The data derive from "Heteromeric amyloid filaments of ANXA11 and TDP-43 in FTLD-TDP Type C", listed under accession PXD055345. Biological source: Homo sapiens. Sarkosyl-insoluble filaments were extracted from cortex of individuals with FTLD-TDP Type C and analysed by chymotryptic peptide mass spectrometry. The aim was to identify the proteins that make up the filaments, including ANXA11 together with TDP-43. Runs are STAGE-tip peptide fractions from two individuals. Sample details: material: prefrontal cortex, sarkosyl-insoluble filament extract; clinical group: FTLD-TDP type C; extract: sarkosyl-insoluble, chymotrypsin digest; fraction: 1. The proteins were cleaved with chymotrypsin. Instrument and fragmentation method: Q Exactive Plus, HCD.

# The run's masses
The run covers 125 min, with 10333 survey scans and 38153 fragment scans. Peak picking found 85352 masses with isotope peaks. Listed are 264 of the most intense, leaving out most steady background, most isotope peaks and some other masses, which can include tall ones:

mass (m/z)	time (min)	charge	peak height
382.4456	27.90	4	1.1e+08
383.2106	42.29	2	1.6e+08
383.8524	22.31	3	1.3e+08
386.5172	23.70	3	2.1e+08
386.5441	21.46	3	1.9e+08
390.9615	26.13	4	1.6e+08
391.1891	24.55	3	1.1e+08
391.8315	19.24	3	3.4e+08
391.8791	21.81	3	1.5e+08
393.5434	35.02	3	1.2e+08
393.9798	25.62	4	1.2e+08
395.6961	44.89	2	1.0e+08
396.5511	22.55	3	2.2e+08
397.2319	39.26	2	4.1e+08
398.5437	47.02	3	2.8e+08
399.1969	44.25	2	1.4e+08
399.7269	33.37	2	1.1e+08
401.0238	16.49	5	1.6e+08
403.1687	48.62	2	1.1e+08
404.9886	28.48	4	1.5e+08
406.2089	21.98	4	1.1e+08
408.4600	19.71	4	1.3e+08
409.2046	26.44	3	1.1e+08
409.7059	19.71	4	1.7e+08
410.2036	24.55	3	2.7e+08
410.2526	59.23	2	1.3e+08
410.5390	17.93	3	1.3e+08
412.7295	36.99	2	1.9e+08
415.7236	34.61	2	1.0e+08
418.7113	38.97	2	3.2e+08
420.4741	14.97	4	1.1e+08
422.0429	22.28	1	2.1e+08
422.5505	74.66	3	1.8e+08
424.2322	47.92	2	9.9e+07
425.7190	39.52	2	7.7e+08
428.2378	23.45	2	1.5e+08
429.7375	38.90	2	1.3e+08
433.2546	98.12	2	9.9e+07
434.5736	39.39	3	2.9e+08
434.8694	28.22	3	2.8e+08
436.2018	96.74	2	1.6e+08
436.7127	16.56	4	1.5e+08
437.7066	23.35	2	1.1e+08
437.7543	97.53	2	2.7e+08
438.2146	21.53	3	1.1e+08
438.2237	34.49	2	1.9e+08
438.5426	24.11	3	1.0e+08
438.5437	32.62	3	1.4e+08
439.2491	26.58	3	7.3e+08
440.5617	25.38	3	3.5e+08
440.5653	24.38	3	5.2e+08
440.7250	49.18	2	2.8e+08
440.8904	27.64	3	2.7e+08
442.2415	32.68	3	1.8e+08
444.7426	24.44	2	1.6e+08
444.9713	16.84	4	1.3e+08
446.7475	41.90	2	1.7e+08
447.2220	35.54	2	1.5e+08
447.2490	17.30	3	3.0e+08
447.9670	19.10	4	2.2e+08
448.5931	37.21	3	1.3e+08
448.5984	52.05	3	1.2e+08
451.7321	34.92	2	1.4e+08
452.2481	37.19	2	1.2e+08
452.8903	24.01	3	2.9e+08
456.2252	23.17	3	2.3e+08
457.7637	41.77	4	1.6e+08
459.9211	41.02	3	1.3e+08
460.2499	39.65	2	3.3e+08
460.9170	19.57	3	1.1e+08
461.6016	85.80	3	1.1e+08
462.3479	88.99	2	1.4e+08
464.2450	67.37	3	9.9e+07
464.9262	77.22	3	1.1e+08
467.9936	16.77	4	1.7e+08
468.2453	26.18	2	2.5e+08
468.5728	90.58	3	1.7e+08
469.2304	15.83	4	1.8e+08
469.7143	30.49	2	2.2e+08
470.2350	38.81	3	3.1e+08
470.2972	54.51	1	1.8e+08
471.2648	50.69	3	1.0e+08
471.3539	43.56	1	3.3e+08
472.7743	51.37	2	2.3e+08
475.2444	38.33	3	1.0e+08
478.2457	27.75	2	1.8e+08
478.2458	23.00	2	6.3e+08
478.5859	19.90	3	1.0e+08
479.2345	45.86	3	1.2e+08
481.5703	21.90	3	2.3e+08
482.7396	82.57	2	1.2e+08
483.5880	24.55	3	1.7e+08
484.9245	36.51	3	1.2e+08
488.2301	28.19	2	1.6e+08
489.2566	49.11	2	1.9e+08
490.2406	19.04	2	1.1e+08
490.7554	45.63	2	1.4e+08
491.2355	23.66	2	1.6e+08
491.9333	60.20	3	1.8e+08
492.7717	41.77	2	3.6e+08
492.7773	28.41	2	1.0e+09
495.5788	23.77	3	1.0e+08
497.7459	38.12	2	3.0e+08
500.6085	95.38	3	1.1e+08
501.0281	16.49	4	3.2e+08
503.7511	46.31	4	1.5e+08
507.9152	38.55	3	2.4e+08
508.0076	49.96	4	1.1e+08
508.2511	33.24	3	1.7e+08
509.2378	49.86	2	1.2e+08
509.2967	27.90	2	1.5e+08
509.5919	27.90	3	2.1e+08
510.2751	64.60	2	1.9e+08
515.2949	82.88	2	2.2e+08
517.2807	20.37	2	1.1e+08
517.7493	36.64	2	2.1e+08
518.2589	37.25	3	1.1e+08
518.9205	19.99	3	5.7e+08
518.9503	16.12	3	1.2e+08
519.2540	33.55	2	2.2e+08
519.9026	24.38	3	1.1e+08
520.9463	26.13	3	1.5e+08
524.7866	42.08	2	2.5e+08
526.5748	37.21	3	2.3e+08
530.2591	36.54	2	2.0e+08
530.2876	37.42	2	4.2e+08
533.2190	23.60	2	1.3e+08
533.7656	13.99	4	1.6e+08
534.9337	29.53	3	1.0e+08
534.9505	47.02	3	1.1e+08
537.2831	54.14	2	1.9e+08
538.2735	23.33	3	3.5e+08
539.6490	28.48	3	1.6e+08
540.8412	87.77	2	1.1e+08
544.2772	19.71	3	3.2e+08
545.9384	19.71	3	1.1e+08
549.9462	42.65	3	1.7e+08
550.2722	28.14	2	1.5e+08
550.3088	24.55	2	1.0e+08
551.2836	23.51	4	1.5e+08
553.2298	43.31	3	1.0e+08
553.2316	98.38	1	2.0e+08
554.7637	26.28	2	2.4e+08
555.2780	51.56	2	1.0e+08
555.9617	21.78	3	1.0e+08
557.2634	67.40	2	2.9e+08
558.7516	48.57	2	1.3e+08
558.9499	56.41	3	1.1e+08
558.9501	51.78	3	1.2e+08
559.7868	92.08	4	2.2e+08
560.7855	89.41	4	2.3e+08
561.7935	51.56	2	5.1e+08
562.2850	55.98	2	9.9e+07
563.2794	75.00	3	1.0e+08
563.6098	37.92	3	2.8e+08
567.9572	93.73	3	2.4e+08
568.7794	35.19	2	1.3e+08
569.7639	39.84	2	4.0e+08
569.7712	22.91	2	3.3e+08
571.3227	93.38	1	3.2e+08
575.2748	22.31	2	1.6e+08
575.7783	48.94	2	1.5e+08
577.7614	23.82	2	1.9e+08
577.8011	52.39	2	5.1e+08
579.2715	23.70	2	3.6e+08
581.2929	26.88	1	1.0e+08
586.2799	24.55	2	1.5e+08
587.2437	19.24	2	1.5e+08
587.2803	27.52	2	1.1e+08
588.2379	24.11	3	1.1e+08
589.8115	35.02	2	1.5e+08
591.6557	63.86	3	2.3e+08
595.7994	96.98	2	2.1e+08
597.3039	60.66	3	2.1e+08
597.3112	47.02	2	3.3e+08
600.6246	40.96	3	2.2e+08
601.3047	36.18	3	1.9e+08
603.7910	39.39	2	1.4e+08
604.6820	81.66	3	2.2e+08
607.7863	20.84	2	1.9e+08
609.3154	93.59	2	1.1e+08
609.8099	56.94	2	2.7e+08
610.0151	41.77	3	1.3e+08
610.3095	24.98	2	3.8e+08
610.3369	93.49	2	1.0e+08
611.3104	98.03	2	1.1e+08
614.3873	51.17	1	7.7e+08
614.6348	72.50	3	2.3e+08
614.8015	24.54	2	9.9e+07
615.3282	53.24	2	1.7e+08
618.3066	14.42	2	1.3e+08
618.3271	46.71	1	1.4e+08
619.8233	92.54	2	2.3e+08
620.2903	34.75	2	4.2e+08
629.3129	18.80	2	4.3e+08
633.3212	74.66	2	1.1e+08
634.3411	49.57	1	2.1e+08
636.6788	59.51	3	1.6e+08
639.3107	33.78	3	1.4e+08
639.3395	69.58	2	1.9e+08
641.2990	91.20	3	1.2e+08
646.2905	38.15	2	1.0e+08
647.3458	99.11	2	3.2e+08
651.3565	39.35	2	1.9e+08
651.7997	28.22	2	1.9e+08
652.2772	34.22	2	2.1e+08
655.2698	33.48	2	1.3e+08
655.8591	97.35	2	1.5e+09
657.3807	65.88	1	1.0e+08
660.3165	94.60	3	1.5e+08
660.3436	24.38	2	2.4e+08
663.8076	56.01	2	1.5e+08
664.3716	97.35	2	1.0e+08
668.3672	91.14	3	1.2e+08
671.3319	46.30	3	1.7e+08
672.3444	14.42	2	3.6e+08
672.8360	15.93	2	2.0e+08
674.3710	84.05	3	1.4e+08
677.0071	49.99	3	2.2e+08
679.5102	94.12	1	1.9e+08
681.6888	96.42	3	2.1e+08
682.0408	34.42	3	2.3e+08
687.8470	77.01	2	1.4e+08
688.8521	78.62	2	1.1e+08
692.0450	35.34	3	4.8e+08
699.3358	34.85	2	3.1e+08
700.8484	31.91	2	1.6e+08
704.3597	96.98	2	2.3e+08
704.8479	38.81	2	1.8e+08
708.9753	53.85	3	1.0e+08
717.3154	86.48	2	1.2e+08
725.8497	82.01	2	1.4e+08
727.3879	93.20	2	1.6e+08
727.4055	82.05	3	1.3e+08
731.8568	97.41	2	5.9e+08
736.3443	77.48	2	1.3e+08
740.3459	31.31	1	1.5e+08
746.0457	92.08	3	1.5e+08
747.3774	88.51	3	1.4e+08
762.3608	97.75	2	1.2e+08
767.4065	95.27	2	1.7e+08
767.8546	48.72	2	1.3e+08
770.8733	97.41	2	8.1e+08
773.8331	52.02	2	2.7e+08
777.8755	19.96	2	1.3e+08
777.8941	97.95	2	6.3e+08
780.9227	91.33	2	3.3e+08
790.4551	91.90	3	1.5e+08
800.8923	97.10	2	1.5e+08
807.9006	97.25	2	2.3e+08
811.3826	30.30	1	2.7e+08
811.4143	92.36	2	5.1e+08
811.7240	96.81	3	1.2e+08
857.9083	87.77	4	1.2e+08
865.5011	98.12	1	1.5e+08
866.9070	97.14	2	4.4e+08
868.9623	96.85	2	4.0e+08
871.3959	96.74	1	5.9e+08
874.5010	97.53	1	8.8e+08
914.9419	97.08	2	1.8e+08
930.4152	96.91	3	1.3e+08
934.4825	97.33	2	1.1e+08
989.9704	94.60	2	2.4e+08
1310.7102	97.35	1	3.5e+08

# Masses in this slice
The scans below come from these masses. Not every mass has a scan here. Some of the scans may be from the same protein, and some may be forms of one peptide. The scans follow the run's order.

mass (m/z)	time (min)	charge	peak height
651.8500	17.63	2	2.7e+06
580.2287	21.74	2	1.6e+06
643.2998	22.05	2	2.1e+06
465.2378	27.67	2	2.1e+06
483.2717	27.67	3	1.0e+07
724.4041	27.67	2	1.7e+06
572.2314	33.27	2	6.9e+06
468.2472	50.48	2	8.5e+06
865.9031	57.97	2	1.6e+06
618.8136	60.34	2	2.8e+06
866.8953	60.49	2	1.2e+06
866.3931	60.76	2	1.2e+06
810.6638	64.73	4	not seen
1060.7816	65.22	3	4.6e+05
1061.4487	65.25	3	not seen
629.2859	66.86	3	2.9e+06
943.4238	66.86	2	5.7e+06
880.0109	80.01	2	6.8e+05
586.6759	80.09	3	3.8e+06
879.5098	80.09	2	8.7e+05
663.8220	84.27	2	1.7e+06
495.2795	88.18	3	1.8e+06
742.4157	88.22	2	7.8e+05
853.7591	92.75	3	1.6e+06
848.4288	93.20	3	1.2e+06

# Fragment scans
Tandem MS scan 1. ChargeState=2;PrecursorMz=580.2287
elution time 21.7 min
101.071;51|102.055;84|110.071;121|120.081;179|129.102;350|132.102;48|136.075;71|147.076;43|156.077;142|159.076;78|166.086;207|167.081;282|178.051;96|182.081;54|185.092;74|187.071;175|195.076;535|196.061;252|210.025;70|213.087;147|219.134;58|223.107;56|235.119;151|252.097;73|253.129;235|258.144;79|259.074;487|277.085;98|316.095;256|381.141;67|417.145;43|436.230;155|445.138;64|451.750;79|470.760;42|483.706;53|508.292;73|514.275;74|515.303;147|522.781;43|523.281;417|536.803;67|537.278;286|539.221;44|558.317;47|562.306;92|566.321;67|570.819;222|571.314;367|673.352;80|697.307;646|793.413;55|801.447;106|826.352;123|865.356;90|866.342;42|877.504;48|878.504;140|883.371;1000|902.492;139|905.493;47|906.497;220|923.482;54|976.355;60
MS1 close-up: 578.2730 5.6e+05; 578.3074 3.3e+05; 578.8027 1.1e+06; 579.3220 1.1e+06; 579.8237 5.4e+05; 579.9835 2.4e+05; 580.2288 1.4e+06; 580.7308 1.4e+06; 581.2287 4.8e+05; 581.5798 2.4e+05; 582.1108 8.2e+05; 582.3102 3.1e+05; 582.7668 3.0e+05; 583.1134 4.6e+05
ID: EM(ox)GEC(cam)TRGGF [99%]
From: Splicing factor U2AF 35 kDa subunit (U2AF1, Q01081) (or a close relative)
Identified fragments:
883.371  y8
697.307  y6
259.074  b2-H2O
537.278  y5
316.095  b3-H2O
166.086  y1
120.081  F immonium
436.230  y4
213.087  b2-CH4SO
826.352  y7
277.085  b2
865.356  y8-H2O
102.055  a1
445.138  b4-H2O
976.355  b9-H2O
223.107  y2
866.342  y8-NH3

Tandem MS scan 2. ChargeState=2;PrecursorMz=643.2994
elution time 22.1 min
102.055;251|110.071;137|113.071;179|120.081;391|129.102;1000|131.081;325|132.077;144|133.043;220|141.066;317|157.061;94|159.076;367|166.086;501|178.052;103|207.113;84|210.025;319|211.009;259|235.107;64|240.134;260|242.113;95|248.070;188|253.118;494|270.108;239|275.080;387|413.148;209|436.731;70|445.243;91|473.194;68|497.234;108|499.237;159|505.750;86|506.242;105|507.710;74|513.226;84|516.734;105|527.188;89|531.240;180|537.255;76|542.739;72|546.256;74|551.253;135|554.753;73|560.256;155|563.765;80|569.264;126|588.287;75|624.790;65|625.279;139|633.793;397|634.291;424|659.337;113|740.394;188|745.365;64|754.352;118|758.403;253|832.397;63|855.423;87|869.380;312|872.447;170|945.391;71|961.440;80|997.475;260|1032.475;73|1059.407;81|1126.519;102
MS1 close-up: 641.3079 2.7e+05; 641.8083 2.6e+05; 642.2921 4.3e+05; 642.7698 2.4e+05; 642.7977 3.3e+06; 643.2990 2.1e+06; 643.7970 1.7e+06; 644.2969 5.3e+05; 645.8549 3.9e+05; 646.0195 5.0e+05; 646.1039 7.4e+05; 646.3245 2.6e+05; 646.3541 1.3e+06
ID: GTEKDKVNC(cam)SF at M+1 [99%]
From: Splicing factor U2AF 35 kDa subunit (U2AF1, Q01081) (or a close relative)
Identified fragments:
166.086  y1
253.118  y2
634.291  prec-NH3++
633.793  prec-H2O++
120.081  F immonium
275.080  internal NC(cam)
159.076  b2
131.081  a2
141.066  b2-H2O
869.380  y7
997.475  y8
758.403  b7
102.055  E immonium
270.108  b3-H2O
133.043  C(cam) immonium
413.148  y3
740.394  b7-H2O
248.070  internal C(cam)S
531.240  b5
872.447  b8
499.237  y8++
560.256  b10++
551.253  b10-H2O++
754.352  y6
659.337  b6
1126.519  y9
527.188  y4
855.423  b8-NH3
513.226  b5-H2O
563.765  y9++
1032.475  b9
554.753  y9-H2O++
436.731  b8++
235.107  y2-H2O

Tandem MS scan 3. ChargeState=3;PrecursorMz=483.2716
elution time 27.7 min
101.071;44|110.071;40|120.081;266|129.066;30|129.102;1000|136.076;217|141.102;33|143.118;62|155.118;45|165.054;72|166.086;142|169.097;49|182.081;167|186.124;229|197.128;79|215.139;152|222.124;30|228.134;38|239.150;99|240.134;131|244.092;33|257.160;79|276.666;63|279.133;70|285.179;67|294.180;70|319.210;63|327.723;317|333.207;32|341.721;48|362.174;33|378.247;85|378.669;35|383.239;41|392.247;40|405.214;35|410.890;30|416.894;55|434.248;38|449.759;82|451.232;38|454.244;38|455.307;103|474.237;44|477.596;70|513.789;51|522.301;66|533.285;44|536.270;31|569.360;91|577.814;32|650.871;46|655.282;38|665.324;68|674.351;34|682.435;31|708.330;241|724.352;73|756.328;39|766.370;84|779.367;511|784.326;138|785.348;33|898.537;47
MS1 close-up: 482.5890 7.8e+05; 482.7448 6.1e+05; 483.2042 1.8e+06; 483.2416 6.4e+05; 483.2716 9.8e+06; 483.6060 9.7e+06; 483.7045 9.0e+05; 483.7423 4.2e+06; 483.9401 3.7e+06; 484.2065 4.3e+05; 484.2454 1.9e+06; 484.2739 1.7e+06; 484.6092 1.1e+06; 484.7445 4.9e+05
ID: GLRKNITDQQKF [99%]
From: Protein piccolo (PCLO, Q9Y6V0)
Identified fragments:
120.081  F immonium
166.086  y1
455.307  b4
766.370  y6
449.759  b8++
294.180  y2
477.596  prec-NH3+++
665.324  y5
285.179  b5++
276.666  b5-NH3++
143.118  a2
513.789  b9++
341.721  b6++
101.071  Q immonium
383.239  b7-H2O++
392.247  b7++
405.214  y3-NH3
577.814  b10++
333.207  b6-NH3++
682.435  b6

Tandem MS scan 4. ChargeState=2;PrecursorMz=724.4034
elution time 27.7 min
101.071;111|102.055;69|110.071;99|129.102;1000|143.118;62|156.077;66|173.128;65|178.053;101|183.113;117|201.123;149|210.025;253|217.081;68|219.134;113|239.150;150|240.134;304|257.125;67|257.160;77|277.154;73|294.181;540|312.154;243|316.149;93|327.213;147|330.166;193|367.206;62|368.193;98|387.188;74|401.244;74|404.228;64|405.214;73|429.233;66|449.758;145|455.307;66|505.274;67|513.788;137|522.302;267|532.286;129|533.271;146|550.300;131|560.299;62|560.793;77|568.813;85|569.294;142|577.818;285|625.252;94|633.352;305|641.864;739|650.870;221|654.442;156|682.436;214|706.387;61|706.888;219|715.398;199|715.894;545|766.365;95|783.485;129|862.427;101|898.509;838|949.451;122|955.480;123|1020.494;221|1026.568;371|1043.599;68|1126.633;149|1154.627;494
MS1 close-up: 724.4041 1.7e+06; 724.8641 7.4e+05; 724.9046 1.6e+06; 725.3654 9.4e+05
Same neutral mass as scan 3, in a different charge state and at about the same time. The peaks in common include scan 3's b4, b6, b8++, b9++, b10++, y2 and y6.
ID: GLRKNITDQQKF [99%]
From: Protein piccolo (PCLO, Q9Y6V0)
Identified fragments:
898.509  b8
641.864  b11++
715.894  prec-NH3++
294.181  y2
1154.627  b10
1026.568  b9
633.352  b11-NH3++
577.818  b10++
312.154  internal ITD-H2O
682.436  b6
715.398  prec-H2O++
330.166  internal ITD
654.442  a6
1126.633  a10
327.213  b3
533.271  y4-NH3
449.758  b8++
513.788  b9++
550.300  y4
532.286  y4-H2O
783.485  b7
101.071  Q immonium
862.427  y7-NH3
766.365  y6
568.813  b10-H2O++
257.160  internal QK
405.214  y3-NH3
277.154  y2-NH3
217.081  internal TD
505.274  b9-NH3++
257.125  internal QQ
455.307  b4
404.228  y3-H2O
143.118  a2

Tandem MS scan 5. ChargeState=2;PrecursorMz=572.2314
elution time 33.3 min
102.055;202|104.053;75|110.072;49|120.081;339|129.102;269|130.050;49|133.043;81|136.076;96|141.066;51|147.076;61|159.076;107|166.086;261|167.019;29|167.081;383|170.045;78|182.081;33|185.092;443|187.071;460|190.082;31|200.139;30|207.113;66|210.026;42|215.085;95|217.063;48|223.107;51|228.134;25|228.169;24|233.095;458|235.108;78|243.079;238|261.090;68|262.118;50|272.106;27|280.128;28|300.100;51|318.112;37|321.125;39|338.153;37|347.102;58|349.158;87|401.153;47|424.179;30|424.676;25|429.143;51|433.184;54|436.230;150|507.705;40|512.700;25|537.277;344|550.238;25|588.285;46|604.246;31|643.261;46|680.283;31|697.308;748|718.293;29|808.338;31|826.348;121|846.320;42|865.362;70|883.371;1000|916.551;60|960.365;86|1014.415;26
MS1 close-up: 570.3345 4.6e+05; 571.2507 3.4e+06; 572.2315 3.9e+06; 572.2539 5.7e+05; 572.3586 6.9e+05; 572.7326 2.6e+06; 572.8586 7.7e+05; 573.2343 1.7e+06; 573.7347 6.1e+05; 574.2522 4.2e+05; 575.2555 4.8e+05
Relative to scan 1, this peptide measures about 15.99 Da lighter. Shared peaks include that scan's y1, y2, y4, y5, y6, y7 and y8. Moved by the same mass: that scan's b2 to 261.090.
ID: EMGEC(cam)TRGGF [99%]
From: Splicing factor U2AF 35 kDa subunit (U2AF1, Q01081) (or a close relative)
Identified fragments:
883.371  y8
697.308  y6
187.071  internal GE
233.095  a2
537.277  y5
120.081  F immonium
166.086  y1
243.079  b2-H2O
102.055  a1
436.230  y4
826.348  y7
159.076  internal GE-CO
349.158  y6++
960.365  b9-H2O
133.043  C(cam) immonium
104.053  M immonium
865.362  y8-H2O
261.090  b2
347.102  internal GEC(cam)
433.184  y8-H2O++
429.143  b4-H2O
223.107  y2
300.100  b3-H2O
262.118  y3-H2O
846.320  b7-H2O
507.705  y9++
318.112  b3
680.283  y6-NH3
808.338  y7-H2O
280.128  y3
1014.415  y9

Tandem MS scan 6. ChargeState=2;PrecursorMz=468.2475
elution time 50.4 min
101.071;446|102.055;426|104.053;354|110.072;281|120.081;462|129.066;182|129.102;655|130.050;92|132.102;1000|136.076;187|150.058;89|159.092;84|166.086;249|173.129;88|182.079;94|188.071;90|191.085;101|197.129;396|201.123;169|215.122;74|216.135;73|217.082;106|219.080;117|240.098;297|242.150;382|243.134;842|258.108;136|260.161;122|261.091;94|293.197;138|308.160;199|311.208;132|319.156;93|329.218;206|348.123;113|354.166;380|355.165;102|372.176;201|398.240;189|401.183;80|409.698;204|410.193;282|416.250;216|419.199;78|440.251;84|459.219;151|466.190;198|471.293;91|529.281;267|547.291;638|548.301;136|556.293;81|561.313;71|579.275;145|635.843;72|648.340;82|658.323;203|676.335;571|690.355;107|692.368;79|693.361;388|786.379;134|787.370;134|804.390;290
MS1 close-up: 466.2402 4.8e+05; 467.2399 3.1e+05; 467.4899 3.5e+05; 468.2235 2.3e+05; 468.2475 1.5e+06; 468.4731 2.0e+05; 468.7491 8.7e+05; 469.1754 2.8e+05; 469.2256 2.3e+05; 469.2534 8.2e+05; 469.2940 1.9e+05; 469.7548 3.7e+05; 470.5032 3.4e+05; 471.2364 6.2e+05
ID: KSISMEQL [99%]
From: Protein piccolo (PCLO, Q9Y6V0)
Identified fragments:
132.102  y1
243.134  y2-NH3
547.291  b5
676.335  b6
101.071  Q immonium
102.055  E immonium
242.150  y2-H2O
104.053  M immonium
804.390  b7
529.281  b5-H2O
416.250  b4
329.218  b3
658.323  b6-H2O
372.176  y3-NH3
398.240  b4-H2O
787.370  b7-NH3
786.379  b7-H2O
311.208  b3-H2O
260.161  y2
348.123  internal SME
648.340  a6
419.199  internal SISM
216.135  b2

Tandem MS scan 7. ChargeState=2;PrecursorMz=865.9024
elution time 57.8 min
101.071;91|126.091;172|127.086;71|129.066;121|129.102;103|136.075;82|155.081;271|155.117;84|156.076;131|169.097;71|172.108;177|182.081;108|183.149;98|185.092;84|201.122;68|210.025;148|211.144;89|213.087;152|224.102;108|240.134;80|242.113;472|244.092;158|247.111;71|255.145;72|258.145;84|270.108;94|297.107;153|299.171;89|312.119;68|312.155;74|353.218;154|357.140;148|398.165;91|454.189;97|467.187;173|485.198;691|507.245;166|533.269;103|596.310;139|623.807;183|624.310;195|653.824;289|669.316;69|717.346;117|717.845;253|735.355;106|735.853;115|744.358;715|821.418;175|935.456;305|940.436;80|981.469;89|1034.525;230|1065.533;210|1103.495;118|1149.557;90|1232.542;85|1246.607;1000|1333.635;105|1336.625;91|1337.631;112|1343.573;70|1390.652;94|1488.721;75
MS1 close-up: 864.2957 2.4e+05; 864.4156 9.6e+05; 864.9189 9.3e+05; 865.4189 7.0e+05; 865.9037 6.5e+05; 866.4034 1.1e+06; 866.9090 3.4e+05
ID: GADPGSPDVNGRTPIDY [99%]
From: ARF GTPase-activating protein GIT1 (GIT1, Q9Y2X7)
Identified fragments:
1246.607  y11
744.358  y14++
485.198  b6
242.113  internal PGS
935.456  y8
155.081  internal PG
717.845  b15++
1034.525  y9
624.310  y11++ 13C
623.807  y11++
821.418  y7
467.187  b6-H2O
507.245  y4
244.092  b3
297.107  y2
213.087  internal DP
357.140  internal DPGS
129.066  b2
735.853  y14-NH3++
182.081  y1
224.102  internal PGS-H2O
735.355  y14-H2O++
1333.635  y12
183.149  internal PI-CO
454.189  internal PGSPD
1390.652  y13
270.108  internal DPG
398.165  b5
101.071  a2
1149.557  y10
211.144  internal PI
185.092  internal SP
136.075  Y immonium
312.155  internal PDV
127.086  internal PG-CO

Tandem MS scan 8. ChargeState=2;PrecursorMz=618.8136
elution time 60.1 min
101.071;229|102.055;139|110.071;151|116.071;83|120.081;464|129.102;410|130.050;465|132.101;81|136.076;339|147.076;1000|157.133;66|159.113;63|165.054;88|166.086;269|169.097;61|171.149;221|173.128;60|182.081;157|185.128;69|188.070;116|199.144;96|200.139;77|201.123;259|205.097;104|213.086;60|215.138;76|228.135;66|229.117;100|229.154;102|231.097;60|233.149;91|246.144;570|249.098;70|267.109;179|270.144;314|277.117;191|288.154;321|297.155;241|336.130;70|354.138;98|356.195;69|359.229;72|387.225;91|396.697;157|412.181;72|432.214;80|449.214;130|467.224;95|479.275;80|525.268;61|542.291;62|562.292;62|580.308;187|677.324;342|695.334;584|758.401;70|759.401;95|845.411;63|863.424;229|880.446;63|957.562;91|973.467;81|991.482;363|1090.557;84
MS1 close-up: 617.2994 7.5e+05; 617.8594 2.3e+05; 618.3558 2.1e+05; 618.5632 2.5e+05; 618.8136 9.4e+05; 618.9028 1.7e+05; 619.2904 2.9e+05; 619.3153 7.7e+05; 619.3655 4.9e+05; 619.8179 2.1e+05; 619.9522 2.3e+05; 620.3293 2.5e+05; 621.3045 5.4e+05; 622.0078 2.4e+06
ID: EHSLLDPAQVQ [99%]
From: ARF GTPase-activating protein GIT1 (GIT1, Q9Y2X7)
Identified fragments:
147.076  y1
695.334  b6
246.144  y2
130.050  y1-NH3
991.482  b9
677.324  b6-H2O
201.123  internal SL
297.155  internal PAQ
863.424  b8
101.071  Q immonium
580.308  b5
267.109  b2
396.697  b7++
110.071  H immonium
102.055  a1
449.214  b4-H2O
229.117  y2-NH3
354.138  b3
467.224  b4
1090.557  b10
973.467  b9-H2O
432.214  b8++
412.181  internal DPAQ
336.130  b3-H2O
249.098  b2-H2O
228.135  y2-H2O
845.411  b8-H2O
542.291  y5
562.292  b5-H2O
525.268  y5-NH3
169.097  internal PA
173.128  internal SL-CO
213.086  internal DP

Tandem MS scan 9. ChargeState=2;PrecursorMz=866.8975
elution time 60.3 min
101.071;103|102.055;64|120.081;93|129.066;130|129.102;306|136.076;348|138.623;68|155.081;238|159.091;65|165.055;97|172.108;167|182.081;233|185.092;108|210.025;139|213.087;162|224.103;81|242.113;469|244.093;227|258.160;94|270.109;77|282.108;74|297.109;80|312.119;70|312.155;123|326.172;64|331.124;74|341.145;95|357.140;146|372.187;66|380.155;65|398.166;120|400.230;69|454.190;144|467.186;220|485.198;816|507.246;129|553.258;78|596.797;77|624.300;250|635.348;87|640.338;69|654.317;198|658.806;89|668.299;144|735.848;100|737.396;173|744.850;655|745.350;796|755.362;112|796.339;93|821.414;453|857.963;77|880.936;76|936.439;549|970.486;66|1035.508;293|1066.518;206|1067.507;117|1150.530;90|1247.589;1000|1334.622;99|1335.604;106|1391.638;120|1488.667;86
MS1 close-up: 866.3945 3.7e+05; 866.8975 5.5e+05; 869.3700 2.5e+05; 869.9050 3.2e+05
ID: GADPGSPDVN(deam)GRTPIDY at M+1 [90%]
From: ARF GTPase-activating protein GIT1 (GIT1, Q9Y2X7)
Identified fragments:
1247.589  y11
485.198  b6
745.350  y14++ 13C
744.850  y14++
936.439  y8
242.113  internal PGS
821.414  y7
136.076  Y immonium
1035.508  y9
624.300  y11++
155.081  internal PG
182.081  y1
244.093  b3
467.186  b6-H2O
213.087  internal DP
357.140  internal DPGS
454.190  internal PGSPD
129.066  b2
507.246  y4
312.155  internal PDV
1391.638  y13
398.166  b5
185.092  internal SP
101.071  a2
735.848  y14-H2O++
1334.622  y12
341.145  b4
796.339  b9
1150.530  y10
658.806  y12-H2O++
224.103  internal PGS-H2O
297.109  y2
553.258  internal PGSPDV
270.109  internal DPG
380.155  b5-H2O
326.172  internal PID

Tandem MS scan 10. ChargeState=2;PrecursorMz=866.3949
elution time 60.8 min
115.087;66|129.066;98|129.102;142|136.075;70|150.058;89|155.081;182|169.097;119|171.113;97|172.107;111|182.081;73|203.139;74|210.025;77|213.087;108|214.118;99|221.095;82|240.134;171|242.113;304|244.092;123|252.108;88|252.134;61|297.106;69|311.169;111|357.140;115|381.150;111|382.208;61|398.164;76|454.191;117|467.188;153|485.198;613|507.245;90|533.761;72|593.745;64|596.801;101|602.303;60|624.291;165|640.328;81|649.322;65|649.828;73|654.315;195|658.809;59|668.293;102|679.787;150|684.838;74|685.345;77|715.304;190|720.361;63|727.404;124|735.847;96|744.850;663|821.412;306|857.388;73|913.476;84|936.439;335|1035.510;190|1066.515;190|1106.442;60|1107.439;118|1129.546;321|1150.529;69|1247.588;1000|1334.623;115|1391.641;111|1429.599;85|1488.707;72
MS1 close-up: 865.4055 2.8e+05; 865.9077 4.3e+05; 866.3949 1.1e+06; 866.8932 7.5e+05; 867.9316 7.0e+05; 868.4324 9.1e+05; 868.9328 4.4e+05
Relative to scan 7, this peptide measures about 0.99 Da heavier. Shared peaks include scan 7's b2, b3, b5, b6, y1, y2, y4 and y7. Moved by the same mass, divided by the ion's charge: that scan's y8 to 936.439, y9 to 1035.510, y10 to 1150.529, y11 to 1247.588, y11++ to 624.291.
ID: GADPGSPDVN(deam)GRTPIDY [99%]
From: ARF GTPase-activating protein GIT1 (GIT1, Q9Y2X7)
Identified fragments:
1247.588  y11
744.850  y14++
485.198  b6
936.439  y8
821.412  y7
242.113  internal PGS
1035.510  y9
155.081  internal PG
624.291  y11++
467.188  b6-H2O
244.092  b3
454.191  internal PGSPD
1334.623  y12
357.140  internal DPGS
1391.641  y13
213.087  internal DP
129.066  b2
735.847  y14-H2O++
507.245  y4
398.164  b5
182.081  y1
857.388  prec-H2O++
1488.707  y14
136.075  Y immonium
297.106  y2
1150.529  y10
658.809  y12-H2O++

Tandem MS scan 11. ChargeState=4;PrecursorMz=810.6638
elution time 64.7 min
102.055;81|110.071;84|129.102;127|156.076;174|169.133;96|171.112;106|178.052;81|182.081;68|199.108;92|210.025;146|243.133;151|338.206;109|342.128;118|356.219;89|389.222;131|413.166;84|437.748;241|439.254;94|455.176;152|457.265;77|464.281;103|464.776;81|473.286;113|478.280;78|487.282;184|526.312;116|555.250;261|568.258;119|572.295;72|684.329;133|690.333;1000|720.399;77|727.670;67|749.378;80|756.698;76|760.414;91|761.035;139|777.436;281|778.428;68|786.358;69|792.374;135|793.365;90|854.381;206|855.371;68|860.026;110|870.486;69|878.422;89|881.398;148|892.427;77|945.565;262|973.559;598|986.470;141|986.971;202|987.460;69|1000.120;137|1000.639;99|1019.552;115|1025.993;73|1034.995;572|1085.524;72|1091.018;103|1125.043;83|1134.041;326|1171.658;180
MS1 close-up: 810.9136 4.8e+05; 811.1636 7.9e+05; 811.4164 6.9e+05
ID: QLRQPPGPVPTPPLPSERAEHTPMAPGGSTH [90%]
From: ARF GTPase-activating protein GIT1 (GIT1, Q9Y2X7)
Identified fragments:
690.333  y20+++
973.559  b9
1034.995  y20++
1134.041  y22++
777.436  b7
945.565  a9
555.250  y6
437.748  b8++
854.381  y9
986.971  y19++ 13C
487.282  b9++
1171.658  b11
156.076  y1
881.398  y17++
986.470  y19++
389.222  b7++
526.312  b4
171.112  internal PT-CO
199.108  internal PT
760.414  b7-NH3
110.071  H immonium
1125.043  y22-H2O++
102.055  E immonium
478.280  b9-H2O++
1025.993  y20-H2O++
1085.524  y21++

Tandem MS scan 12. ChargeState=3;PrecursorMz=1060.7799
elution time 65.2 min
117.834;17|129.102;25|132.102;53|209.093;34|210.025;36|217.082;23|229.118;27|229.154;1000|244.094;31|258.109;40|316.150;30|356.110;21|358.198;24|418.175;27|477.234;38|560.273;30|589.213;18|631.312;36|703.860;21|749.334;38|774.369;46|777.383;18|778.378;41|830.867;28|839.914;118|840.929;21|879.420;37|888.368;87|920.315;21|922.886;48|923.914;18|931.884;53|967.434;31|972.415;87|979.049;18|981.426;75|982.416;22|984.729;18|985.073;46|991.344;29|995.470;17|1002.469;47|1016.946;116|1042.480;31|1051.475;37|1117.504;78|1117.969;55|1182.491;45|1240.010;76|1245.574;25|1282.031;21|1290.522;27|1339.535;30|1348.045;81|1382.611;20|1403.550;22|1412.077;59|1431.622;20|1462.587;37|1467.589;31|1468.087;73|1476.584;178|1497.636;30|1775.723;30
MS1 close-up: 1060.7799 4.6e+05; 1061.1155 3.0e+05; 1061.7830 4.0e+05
ID: SLRSQSDLDDQHDYDSVASDEDTDQEPL [99%]
From: ARF GTPase-activating protein GIT1 (GIT1, Q9Y2X7)
Identified fragments:
229.154  y2
1476.584  b26++
1016.946  b18++
888.368  b15++
972.415  b17-H2O++
1348.045  b24++
1117.504  b10
1240.010  b22++
981.426  b17++
1468.087  b26-NH3++
1412.077  b25++
1117.969  b20++
931.884  b16++
132.102  y1
922.886  b16-H2O++
1002.469  b9
774.369  b7
1182.491  b21++
258.109  internal QE
749.334  b13++
1051.475  b19-H2O++
244.094  internal DQ
1467.589  b26-H2O++
316.150  internal SDL
1339.535  b24-NH3++
1775.723  b15
1497.636  b13
830.867  b14++
229.118  internal DL
1290.522  b23++
1245.574  b11
358.198  y3
217.082  internal DT
1403.550  b25-NH3++
1282.031  b23-NH3++
1382.611  b12

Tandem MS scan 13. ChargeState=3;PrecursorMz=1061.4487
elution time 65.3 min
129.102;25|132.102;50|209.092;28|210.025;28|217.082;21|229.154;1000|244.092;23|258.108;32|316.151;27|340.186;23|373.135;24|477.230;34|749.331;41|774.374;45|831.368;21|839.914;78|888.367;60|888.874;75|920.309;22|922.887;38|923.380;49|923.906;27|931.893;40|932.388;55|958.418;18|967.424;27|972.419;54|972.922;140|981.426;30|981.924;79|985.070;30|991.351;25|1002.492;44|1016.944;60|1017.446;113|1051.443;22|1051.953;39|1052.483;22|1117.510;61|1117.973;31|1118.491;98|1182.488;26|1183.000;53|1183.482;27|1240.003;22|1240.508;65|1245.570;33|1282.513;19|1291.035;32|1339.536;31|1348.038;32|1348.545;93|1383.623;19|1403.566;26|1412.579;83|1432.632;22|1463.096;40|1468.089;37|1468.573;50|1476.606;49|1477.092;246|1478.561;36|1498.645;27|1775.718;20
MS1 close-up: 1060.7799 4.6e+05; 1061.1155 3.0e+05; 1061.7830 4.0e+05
ID: SLRSQSDLDDQHDYDSVASDEDTDQEPL at M+2 [65%]; else SLRSQSDLDDQHDYDSVASDEDTDQ(deam)EPL at M+1 [35%]
From: ARF GTPase-activating protein GIT1 (GIT1, Q9Y2X7)
Identified fragments under the best match:
229.154  y2
972.922  b17-NH3++
1017.446  b18++ 13C
1348.545  b24++ 13C
1412.579  y25++
981.924  b17++ 13C
888.874  b15++ 13C
1240.508  b22++ 13C
1117.510  b10
1016.944  b18++
888.367  b15++
932.388  b16++ 13C
972.419  b17-H2O++
132.102  y1
923.380  b16-NH3++
1476.606  b26++
774.374  b7
1002.492  b9
749.331  b13++
931.893  b16++
1051.953  b19-NH3++
922.887  b16-H2O++
1468.089  b26-NH3++
1245.570  b11
258.108  internal QE
1348.038  b24++
1117.973  b20++
1339.536  b24-NH3++
981.426  b17++
316.151  internal SDL
1182.488  b21++
1403.566  b25-NH3++
373.135  internal DQE
340.186  y3-H2O
244.092  internal DQ
1240.003  b22++
1051.443  b19-H2O++
217.082  internal DT

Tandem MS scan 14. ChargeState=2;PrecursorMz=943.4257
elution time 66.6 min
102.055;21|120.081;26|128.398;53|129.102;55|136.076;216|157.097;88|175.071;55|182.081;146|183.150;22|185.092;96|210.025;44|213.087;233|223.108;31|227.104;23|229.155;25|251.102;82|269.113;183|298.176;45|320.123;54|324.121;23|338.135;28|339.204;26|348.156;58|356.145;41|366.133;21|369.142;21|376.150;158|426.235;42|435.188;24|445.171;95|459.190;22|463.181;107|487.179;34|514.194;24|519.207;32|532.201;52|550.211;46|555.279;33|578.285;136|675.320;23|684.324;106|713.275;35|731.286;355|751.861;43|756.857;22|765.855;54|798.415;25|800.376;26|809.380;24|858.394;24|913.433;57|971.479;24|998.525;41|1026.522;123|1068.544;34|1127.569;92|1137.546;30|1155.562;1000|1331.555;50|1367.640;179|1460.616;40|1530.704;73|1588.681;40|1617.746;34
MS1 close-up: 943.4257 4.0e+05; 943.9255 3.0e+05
ID: SPIQESRDLEPDYSSY [99%]
From: Protein piccolo (PCLO, Q9Y6V0)
Identified fragments:
1155.562  b10
731.286  y6
213.087  internal PD
136.076  Y immonium
269.113  y2
1367.640  b12
376.150  internal PDY
182.081  y1
578.285  b10++
1026.522  b9
463.181  internal PDYS
684.324  b12++
185.092  b2
1127.569  a10
157.097  a2
251.102  y2-H2O
1530.704  b13
913.433  b8
175.071  internal SS
765.855  b13++
550.211  internal PDYSS
298.176  b3
426.235  b4
356.145  y3
998.525  a9
1460.616  y12
1588.681  y13
713.275  y6-H2O
1617.746  b14
555.279  b5
519.207  y4
1137.546  b10-H2O
338.135  y3-H2O
339.204  internal PIQ
798.415  b7
227.104  internal EP
675.320  b12-H2O++
756.857  b13-H2O++
102.055  E immonium

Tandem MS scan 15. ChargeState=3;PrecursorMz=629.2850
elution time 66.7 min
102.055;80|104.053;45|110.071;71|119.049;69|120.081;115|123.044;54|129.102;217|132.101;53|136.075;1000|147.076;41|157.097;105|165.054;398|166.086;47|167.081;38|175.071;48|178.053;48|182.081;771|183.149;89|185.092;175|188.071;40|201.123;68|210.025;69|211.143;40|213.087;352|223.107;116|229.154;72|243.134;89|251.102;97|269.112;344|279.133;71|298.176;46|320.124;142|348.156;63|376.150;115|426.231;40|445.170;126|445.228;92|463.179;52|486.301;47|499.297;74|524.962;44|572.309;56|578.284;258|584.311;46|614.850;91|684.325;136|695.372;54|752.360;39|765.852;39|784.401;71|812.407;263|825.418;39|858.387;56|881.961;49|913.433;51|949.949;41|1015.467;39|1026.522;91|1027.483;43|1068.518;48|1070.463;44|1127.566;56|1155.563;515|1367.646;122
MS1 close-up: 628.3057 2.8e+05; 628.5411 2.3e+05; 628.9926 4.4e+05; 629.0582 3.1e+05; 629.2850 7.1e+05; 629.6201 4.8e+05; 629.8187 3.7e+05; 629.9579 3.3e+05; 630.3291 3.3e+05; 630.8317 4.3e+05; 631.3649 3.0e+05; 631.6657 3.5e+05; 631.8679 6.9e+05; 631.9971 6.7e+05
Same neutral mass as scan 14, at another charge and at about the same time. Recurring here: scan 14's b9, b10, b10++, b12, b12++, b13++, y1 and y2.
ID: SPIQESRDLEPDYSSY [99%]
From: Protein piccolo (PCLO, Q9Y6V0)
Identified fragments:
136.075  Y immonium
182.081  y1
1155.563  b10
213.087  internal PD
269.112  y2
578.284  b10++
185.092  b2
684.325  b12++
1367.646  b12
376.150  internal PDY
157.097  a2
251.102  y2-H2O
1026.522  b9
183.149  internal PI-CO
243.134  internal LE
102.055  E immonium
1127.566  a10
463.179  internal PDYS
913.433  b8
175.071  internal SS
298.176  b3
147.076  internal SS-CO
426.231  b4
211.143  internal PI
765.852  b13++
167.081  b2-H2O

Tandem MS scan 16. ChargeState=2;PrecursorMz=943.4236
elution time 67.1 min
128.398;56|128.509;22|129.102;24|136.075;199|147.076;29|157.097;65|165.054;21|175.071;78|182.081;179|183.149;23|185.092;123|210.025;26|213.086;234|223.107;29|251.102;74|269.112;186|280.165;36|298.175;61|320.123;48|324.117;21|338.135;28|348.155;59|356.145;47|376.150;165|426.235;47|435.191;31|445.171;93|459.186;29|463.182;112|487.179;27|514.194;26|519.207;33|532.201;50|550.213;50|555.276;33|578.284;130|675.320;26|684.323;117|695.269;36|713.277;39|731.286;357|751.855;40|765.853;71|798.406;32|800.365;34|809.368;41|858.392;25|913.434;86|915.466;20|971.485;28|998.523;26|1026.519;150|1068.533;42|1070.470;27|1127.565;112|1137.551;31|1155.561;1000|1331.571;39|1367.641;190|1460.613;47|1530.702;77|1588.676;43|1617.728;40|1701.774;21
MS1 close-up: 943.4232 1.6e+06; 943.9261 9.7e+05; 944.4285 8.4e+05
The same neutral mass as scan 15, in a different charge state and at about the same time. Shared peaks include scan 15's b9, b10, b10++, b12, b12++, b13++, y1 and y2.
ID: SPIQESRDLEPDYSSY [99%]
From: Protein piccolo (PCLO, Q9Y6V0)
Identified fragments:
1155.561  b10
731.286  y6
213.086  internal PD
136.075  Y immonium
1367.641  b12
269.112  y2
182.081  y1
376.150  internal PDY
1026.519  b9
578.284  b10++
185.092  b2
684.323  b12++
1127.565  a10
463.182  internal PDYS
913.434  b8
175.071  internal SS
1530.702  b13
251.102  y2-H2O
765.853  b13++
157.097  a2
298.175  b3
550.213  internal PDYSS
356.145  y3
426.235  b4
1460.613  y12
1588.676  y13
809.368  b14++
1617.728  b14
1331.571  y11
713.277  y6-H2O
280.165  b3-H2O
800.365  b14-H2O++
519.207  y4
555.276  b5
798.406  b7
1137.551  b10-H2O
147.076  internal SS-CO
338.135  y3-H2O
675.320  b12-H2O++
998.523  a9

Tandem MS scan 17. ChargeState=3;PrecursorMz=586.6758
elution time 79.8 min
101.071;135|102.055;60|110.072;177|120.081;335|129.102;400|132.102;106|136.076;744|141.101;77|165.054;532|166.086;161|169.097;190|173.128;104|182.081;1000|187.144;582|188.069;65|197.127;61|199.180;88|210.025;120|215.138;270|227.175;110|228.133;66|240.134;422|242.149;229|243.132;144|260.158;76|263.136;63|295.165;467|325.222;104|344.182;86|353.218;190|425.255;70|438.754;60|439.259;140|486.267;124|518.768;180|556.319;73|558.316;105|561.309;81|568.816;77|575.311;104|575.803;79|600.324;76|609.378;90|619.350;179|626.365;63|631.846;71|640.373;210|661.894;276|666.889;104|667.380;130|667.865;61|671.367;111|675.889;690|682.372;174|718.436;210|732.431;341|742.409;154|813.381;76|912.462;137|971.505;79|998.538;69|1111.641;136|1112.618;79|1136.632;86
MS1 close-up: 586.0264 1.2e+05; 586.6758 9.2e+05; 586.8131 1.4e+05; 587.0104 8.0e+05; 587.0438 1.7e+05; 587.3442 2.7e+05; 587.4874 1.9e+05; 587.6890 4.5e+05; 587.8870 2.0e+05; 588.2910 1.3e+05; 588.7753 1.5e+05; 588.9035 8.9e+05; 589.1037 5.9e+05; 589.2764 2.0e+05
ID: TLEKQAAKQLPAAILY [99%]
From: Protein piccolo (PCLO, Q9Y6V0)
Identified fragments:
182.081  y1
136.076  Y immonium
675.889  b13++
187.144  a2
295.165  y2
240.134  internal PAA
732.431  b14++
215.138  b2
242.149  internal QL
640.373  b12++
353.218  internal LPAA
169.097  internal PA
742.409  b7
243.132  internal LE
1111.641  b10
101.071  Q immonium
667.380  b13-NH3++
671.367  b6
227.175  internal IL
666.889  b13-H2O++
199.180  internal IL-CO
344.182  b3
141.101  internal PA-CO
197.127  b2-H2O
102.055  E immonium

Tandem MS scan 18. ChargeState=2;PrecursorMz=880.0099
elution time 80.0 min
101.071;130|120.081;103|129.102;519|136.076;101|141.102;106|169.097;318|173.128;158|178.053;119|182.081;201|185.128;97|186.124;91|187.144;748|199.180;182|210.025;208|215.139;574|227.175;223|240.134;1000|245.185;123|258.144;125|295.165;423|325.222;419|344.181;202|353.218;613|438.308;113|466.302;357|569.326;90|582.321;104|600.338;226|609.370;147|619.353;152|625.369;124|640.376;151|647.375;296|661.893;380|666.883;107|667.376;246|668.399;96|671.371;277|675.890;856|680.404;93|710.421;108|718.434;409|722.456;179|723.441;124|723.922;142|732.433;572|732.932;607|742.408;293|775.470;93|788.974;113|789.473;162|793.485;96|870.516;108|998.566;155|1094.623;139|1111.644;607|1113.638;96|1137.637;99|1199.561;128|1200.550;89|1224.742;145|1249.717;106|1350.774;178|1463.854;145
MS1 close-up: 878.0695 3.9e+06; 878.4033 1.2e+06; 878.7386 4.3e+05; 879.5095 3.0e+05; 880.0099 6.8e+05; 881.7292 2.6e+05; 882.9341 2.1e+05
ID: TLEKQAAKQLPAAILY at M+1 [99%]
From: Protein piccolo (PCLO, Q9Y6V0)
Identified fragments:
240.134  internal PAA
675.890  b13++
187.144  a2
353.218  internal LPAA
732.932  b14++ 13C
1111.644  b10
215.139  b2
732.433  b14++
295.165  y2
466.302  internal PAAIL
169.097  internal PA
647.375  y6
742.408  b7
671.371  b6
667.376  b13-NH3++
600.338  b5
227.175  internal IL
344.181  b3
182.081  y1
199.180  internal IL-CO
1350.774  b13
789.473  b15++ 13C
998.566  b9
640.376  b12++
1463.854  b14
723.922  b14-NH3++
1094.623  b10-NH3
101.071  Q immonium
258.144  internal EK
788.974  b15++
666.883  b13-H2O++
141.102  internal PA-CO
582.321  b5-H2O
136.076  Y immonium
185.128  internal AI

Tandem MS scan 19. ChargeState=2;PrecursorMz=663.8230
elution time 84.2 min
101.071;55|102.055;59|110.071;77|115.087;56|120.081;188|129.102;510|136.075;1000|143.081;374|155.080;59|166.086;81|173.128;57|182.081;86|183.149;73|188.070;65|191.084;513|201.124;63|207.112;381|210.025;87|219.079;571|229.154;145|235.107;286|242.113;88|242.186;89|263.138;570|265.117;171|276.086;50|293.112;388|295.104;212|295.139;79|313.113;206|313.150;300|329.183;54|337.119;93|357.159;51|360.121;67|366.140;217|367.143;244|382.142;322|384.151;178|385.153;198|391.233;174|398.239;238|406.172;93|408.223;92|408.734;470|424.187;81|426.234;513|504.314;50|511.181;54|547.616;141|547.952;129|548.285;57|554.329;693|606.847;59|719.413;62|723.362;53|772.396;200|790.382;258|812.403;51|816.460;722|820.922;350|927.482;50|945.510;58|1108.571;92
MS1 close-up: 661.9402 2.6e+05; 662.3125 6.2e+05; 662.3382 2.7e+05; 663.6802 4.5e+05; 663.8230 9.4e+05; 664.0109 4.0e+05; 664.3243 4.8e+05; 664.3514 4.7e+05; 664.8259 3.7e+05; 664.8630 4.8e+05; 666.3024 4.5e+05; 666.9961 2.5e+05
ID: SMYEPGSALKPF [99%]
From: ARF GTPase-activating protein GIT1 (GIT1, Q9Y2X7)
Identified fragments:
136.075  Y immonium
816.460  y8
554.329  internal PGSALK
219.079  b2
263.138  y2
426.234  internal PGSAL
191.084  a2
408.734  y8++
382.142  b3
313.150  internal PGSA
120.081  F immonium
391.233  y3
1108.571  y10
242.113  internal PGS
166.086  y1
719.413  y7
102.055  E immonium
945.510  y9
329.183  internal GSAL
511.181  b4
927.482  y9-H2O
504.314  y4

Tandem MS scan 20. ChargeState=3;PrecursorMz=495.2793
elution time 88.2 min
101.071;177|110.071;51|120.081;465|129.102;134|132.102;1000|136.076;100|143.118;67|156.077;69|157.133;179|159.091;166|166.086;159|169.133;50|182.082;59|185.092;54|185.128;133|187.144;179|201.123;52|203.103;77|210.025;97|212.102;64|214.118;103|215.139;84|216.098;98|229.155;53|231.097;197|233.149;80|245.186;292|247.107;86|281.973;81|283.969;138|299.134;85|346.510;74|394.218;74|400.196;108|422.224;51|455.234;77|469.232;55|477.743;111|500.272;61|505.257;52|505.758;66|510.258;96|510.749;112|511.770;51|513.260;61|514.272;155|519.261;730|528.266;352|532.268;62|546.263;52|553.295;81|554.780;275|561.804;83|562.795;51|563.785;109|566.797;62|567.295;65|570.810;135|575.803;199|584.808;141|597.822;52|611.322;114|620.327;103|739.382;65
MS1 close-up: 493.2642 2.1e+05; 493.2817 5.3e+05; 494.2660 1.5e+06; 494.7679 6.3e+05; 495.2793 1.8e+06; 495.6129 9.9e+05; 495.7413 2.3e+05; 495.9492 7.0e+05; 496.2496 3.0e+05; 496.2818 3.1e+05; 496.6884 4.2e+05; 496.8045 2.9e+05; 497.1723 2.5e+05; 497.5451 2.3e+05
ID: HNK(me)PTFSQTIALL [85%]; else other [15%]
From: Splicing factor U2AF 35 kDa subunit (U2AF1, Q01081)
Identified fragments:
132.102  y1
519.261  b9-H2O++
120.081  F immonium
528.266  b9++
245.186  y2
575.803  b10-H2O++
187.144  internal TI-CO
157.133  internal IA-CO
101.071  Q immonium
584.808  b10++
185.128  internal IA
611.322  b11-H2O++
477.743  b8++
620.327  b11++
216.098  internal SQ
215.139  internal TI
394.218  b3
739.382  b6
469.232  b8-NH3++
110.071  H immonium

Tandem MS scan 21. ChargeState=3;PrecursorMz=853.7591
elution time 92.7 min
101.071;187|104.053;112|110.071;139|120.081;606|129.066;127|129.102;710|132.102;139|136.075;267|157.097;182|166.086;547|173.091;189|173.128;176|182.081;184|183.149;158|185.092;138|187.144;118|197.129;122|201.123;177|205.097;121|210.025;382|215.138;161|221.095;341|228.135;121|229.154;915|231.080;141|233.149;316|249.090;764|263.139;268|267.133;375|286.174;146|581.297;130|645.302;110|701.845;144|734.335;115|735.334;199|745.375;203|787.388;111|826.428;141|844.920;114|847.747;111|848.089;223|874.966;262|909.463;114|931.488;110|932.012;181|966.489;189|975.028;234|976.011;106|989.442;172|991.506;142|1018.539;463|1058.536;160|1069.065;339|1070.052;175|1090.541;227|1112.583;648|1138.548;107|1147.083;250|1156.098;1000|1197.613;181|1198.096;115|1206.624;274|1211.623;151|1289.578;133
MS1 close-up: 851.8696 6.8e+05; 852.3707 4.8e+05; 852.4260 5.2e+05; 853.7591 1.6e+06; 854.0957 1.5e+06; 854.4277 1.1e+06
ID: M(ox)TSSTSSIGGISSRARLLQDDITF [90%]
From: Protein piccolo (PCLO, Q9Y6V0)
Identified fragments:
1156.098  y22++
249.090  b2
1112.583  y21++
120.081  F immonium
166.086  y1
1018.539  y19++
267.133  y2
221.095  a2
1069.065  y20++
1206.624  y23++
874.966  y16++
1147.083  b22++
975.028  y18++
1090.541  b21++
848.089  prec-NH3+++
101.071  Q immonium
1197.613  b23++
201.123  internal SI
173.128  internal SI-CO
215.138  internal IT
231.080  b2-H2O
185.092  b2-CH4SO
197.129  internal IT-H2O
228.135  internal IGG
187.144  internal IT-CO
1198.096  y23-NH3++
104.053  M immonium

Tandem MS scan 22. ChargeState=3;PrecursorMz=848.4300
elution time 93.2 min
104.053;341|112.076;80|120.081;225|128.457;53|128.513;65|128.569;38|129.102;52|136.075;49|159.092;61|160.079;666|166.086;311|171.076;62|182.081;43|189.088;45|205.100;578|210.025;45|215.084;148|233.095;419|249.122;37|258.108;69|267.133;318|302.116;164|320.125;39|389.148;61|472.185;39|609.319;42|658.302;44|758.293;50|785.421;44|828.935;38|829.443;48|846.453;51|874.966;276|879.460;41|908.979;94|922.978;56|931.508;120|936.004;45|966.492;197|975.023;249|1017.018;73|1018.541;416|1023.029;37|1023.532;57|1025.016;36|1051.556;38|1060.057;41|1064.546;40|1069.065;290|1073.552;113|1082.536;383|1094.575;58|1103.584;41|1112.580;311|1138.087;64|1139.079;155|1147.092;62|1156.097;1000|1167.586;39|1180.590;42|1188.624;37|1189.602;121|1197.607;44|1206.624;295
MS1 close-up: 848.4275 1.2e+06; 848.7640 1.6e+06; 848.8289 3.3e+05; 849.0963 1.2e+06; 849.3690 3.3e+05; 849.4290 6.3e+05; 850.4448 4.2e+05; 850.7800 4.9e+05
Compared with scan 21, this peptide measures about 15.99 Da lighter. The peaks in common include scan 21's y2, y16++, y18++, y19++, y20++, y21++, y22++ and y23++. Moved by the same mass, divided by the ion's charge: scan 21's b2 to 233.095, b21++ to 1082.536, b22++ to 1139.079, b23++ to 1189.602.
ID: MTSSTSSIGGISSRARLLQDDITF [99%]
From: Protein piccolo (PCLO, Q9Y6V0)
Identified fragments:
1156.097  y22++
205.100  a2
233.095  b2
1018.541  y19++
1082.536  b21++
104.053  M immonium
267.133  y2
166.086  y1
1112.580  y21++
1206.624  y23++
1069.065  y20++
874.966  y16++
975.023  y18++
120.081  F immonium
302.116  b3-H2O
1139.079  b22++
215.084  b2-H2O
1189.602  b23++
931.508  y17++
1147.092  y22-H2O++
171.076  internal TS-H2O
389.148  b4-H2O
846.453  y15++
189.088  internal TS
1197.607  y23-H2O++
1180.590  b23-H2O++
1060.057  y20-H2O++
320.125  b3
249.122  y2-H2O
1025.016  b20++

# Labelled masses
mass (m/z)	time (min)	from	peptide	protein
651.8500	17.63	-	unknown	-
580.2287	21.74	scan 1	EM(ox)GEC(cam)TRGGF	U2AF1 (or a close relative)
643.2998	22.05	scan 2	GTEKDKVNC(cam)SF at M+1	U2AF1 (or a close relative)
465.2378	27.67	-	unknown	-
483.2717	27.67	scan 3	GLRKNITDQQKF	PCLO
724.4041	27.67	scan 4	GLRKNITDQQKF	PCLO
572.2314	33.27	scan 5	EMGEC(cam)TRGGF	U2AF1 (or a close relative)
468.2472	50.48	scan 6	KSISMEQL	PCLO
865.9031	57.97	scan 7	GADPGSPDVNGRTPIDY	GIT1
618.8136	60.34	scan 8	EHSLLDPAQVQ	GIT1
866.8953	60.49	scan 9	GADPGSPDVN(deam)GRTPIDY at M+1	GIT1
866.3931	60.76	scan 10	GADPGSPDVN(deam)GRTPIDY	GIT1
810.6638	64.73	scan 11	QLRQPPGPVPTPPLPSERAEHTPMAPGGSTH	GIT1
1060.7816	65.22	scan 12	SLRSQSDLDDQHDYDSVASDEDTDQEPL	GIT1
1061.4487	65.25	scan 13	SLRSQSDLDDQHDYDSVASDEDTDQEPL at M+2 (uncertain)	GIT1
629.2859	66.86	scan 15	SPIQESRDLEPDYSSY	PCLO
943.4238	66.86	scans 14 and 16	SPIQESRDLEPDYSSY	PCLO
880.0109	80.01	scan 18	TLEKQAAKQLPAAILY at M+1	PCLO
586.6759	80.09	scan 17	TLEKQAAKQLPAAILY	PCLO
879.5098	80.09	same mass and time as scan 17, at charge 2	TLEKQAAKQLPAAILY	PCLO
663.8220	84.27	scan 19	SMYEPGSALKPF	GIT1
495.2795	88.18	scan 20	HNK(me)PTFSQTIALL	U2AF1
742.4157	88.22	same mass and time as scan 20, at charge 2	HNK(me)PTFSQTIALL	U2AF1
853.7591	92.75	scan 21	M(ox)TSSTSSIGGISSRARLLQDDITF	PCLO
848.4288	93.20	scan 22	MTSSTSSIGGISSRARLLQDDITF	PCLO

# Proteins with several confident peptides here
- Scans 1, 2, 5 and 20: 3 peptides of Splicing factor U2AF 35 kDa subunit (U2AF1, Q01081). These scans cover residues 10-20, 37-49 and 159-168 of its 240 residues. 2 of the peptides could also come from a close relative.
- Scans 3, 4, 6, 14, 15, 16, 17, 18, 21 and 22: 5 peptides of Protein piccolo (PCLO, Q9Y6V0). These scans cover residues 4170-4185, 4204-4255 and 4775-4782 of its 5142 residues.
- Scans 7, 8, 9, 10, 11, 12, 13 and 19: 5 peptides of ARF GTPase-activating protein GIT1 (GIT1, Q9Y2X7). These scans cover residues 77-87, 190-206, 370-397, 470-500 and 508-519 of its 761 residues.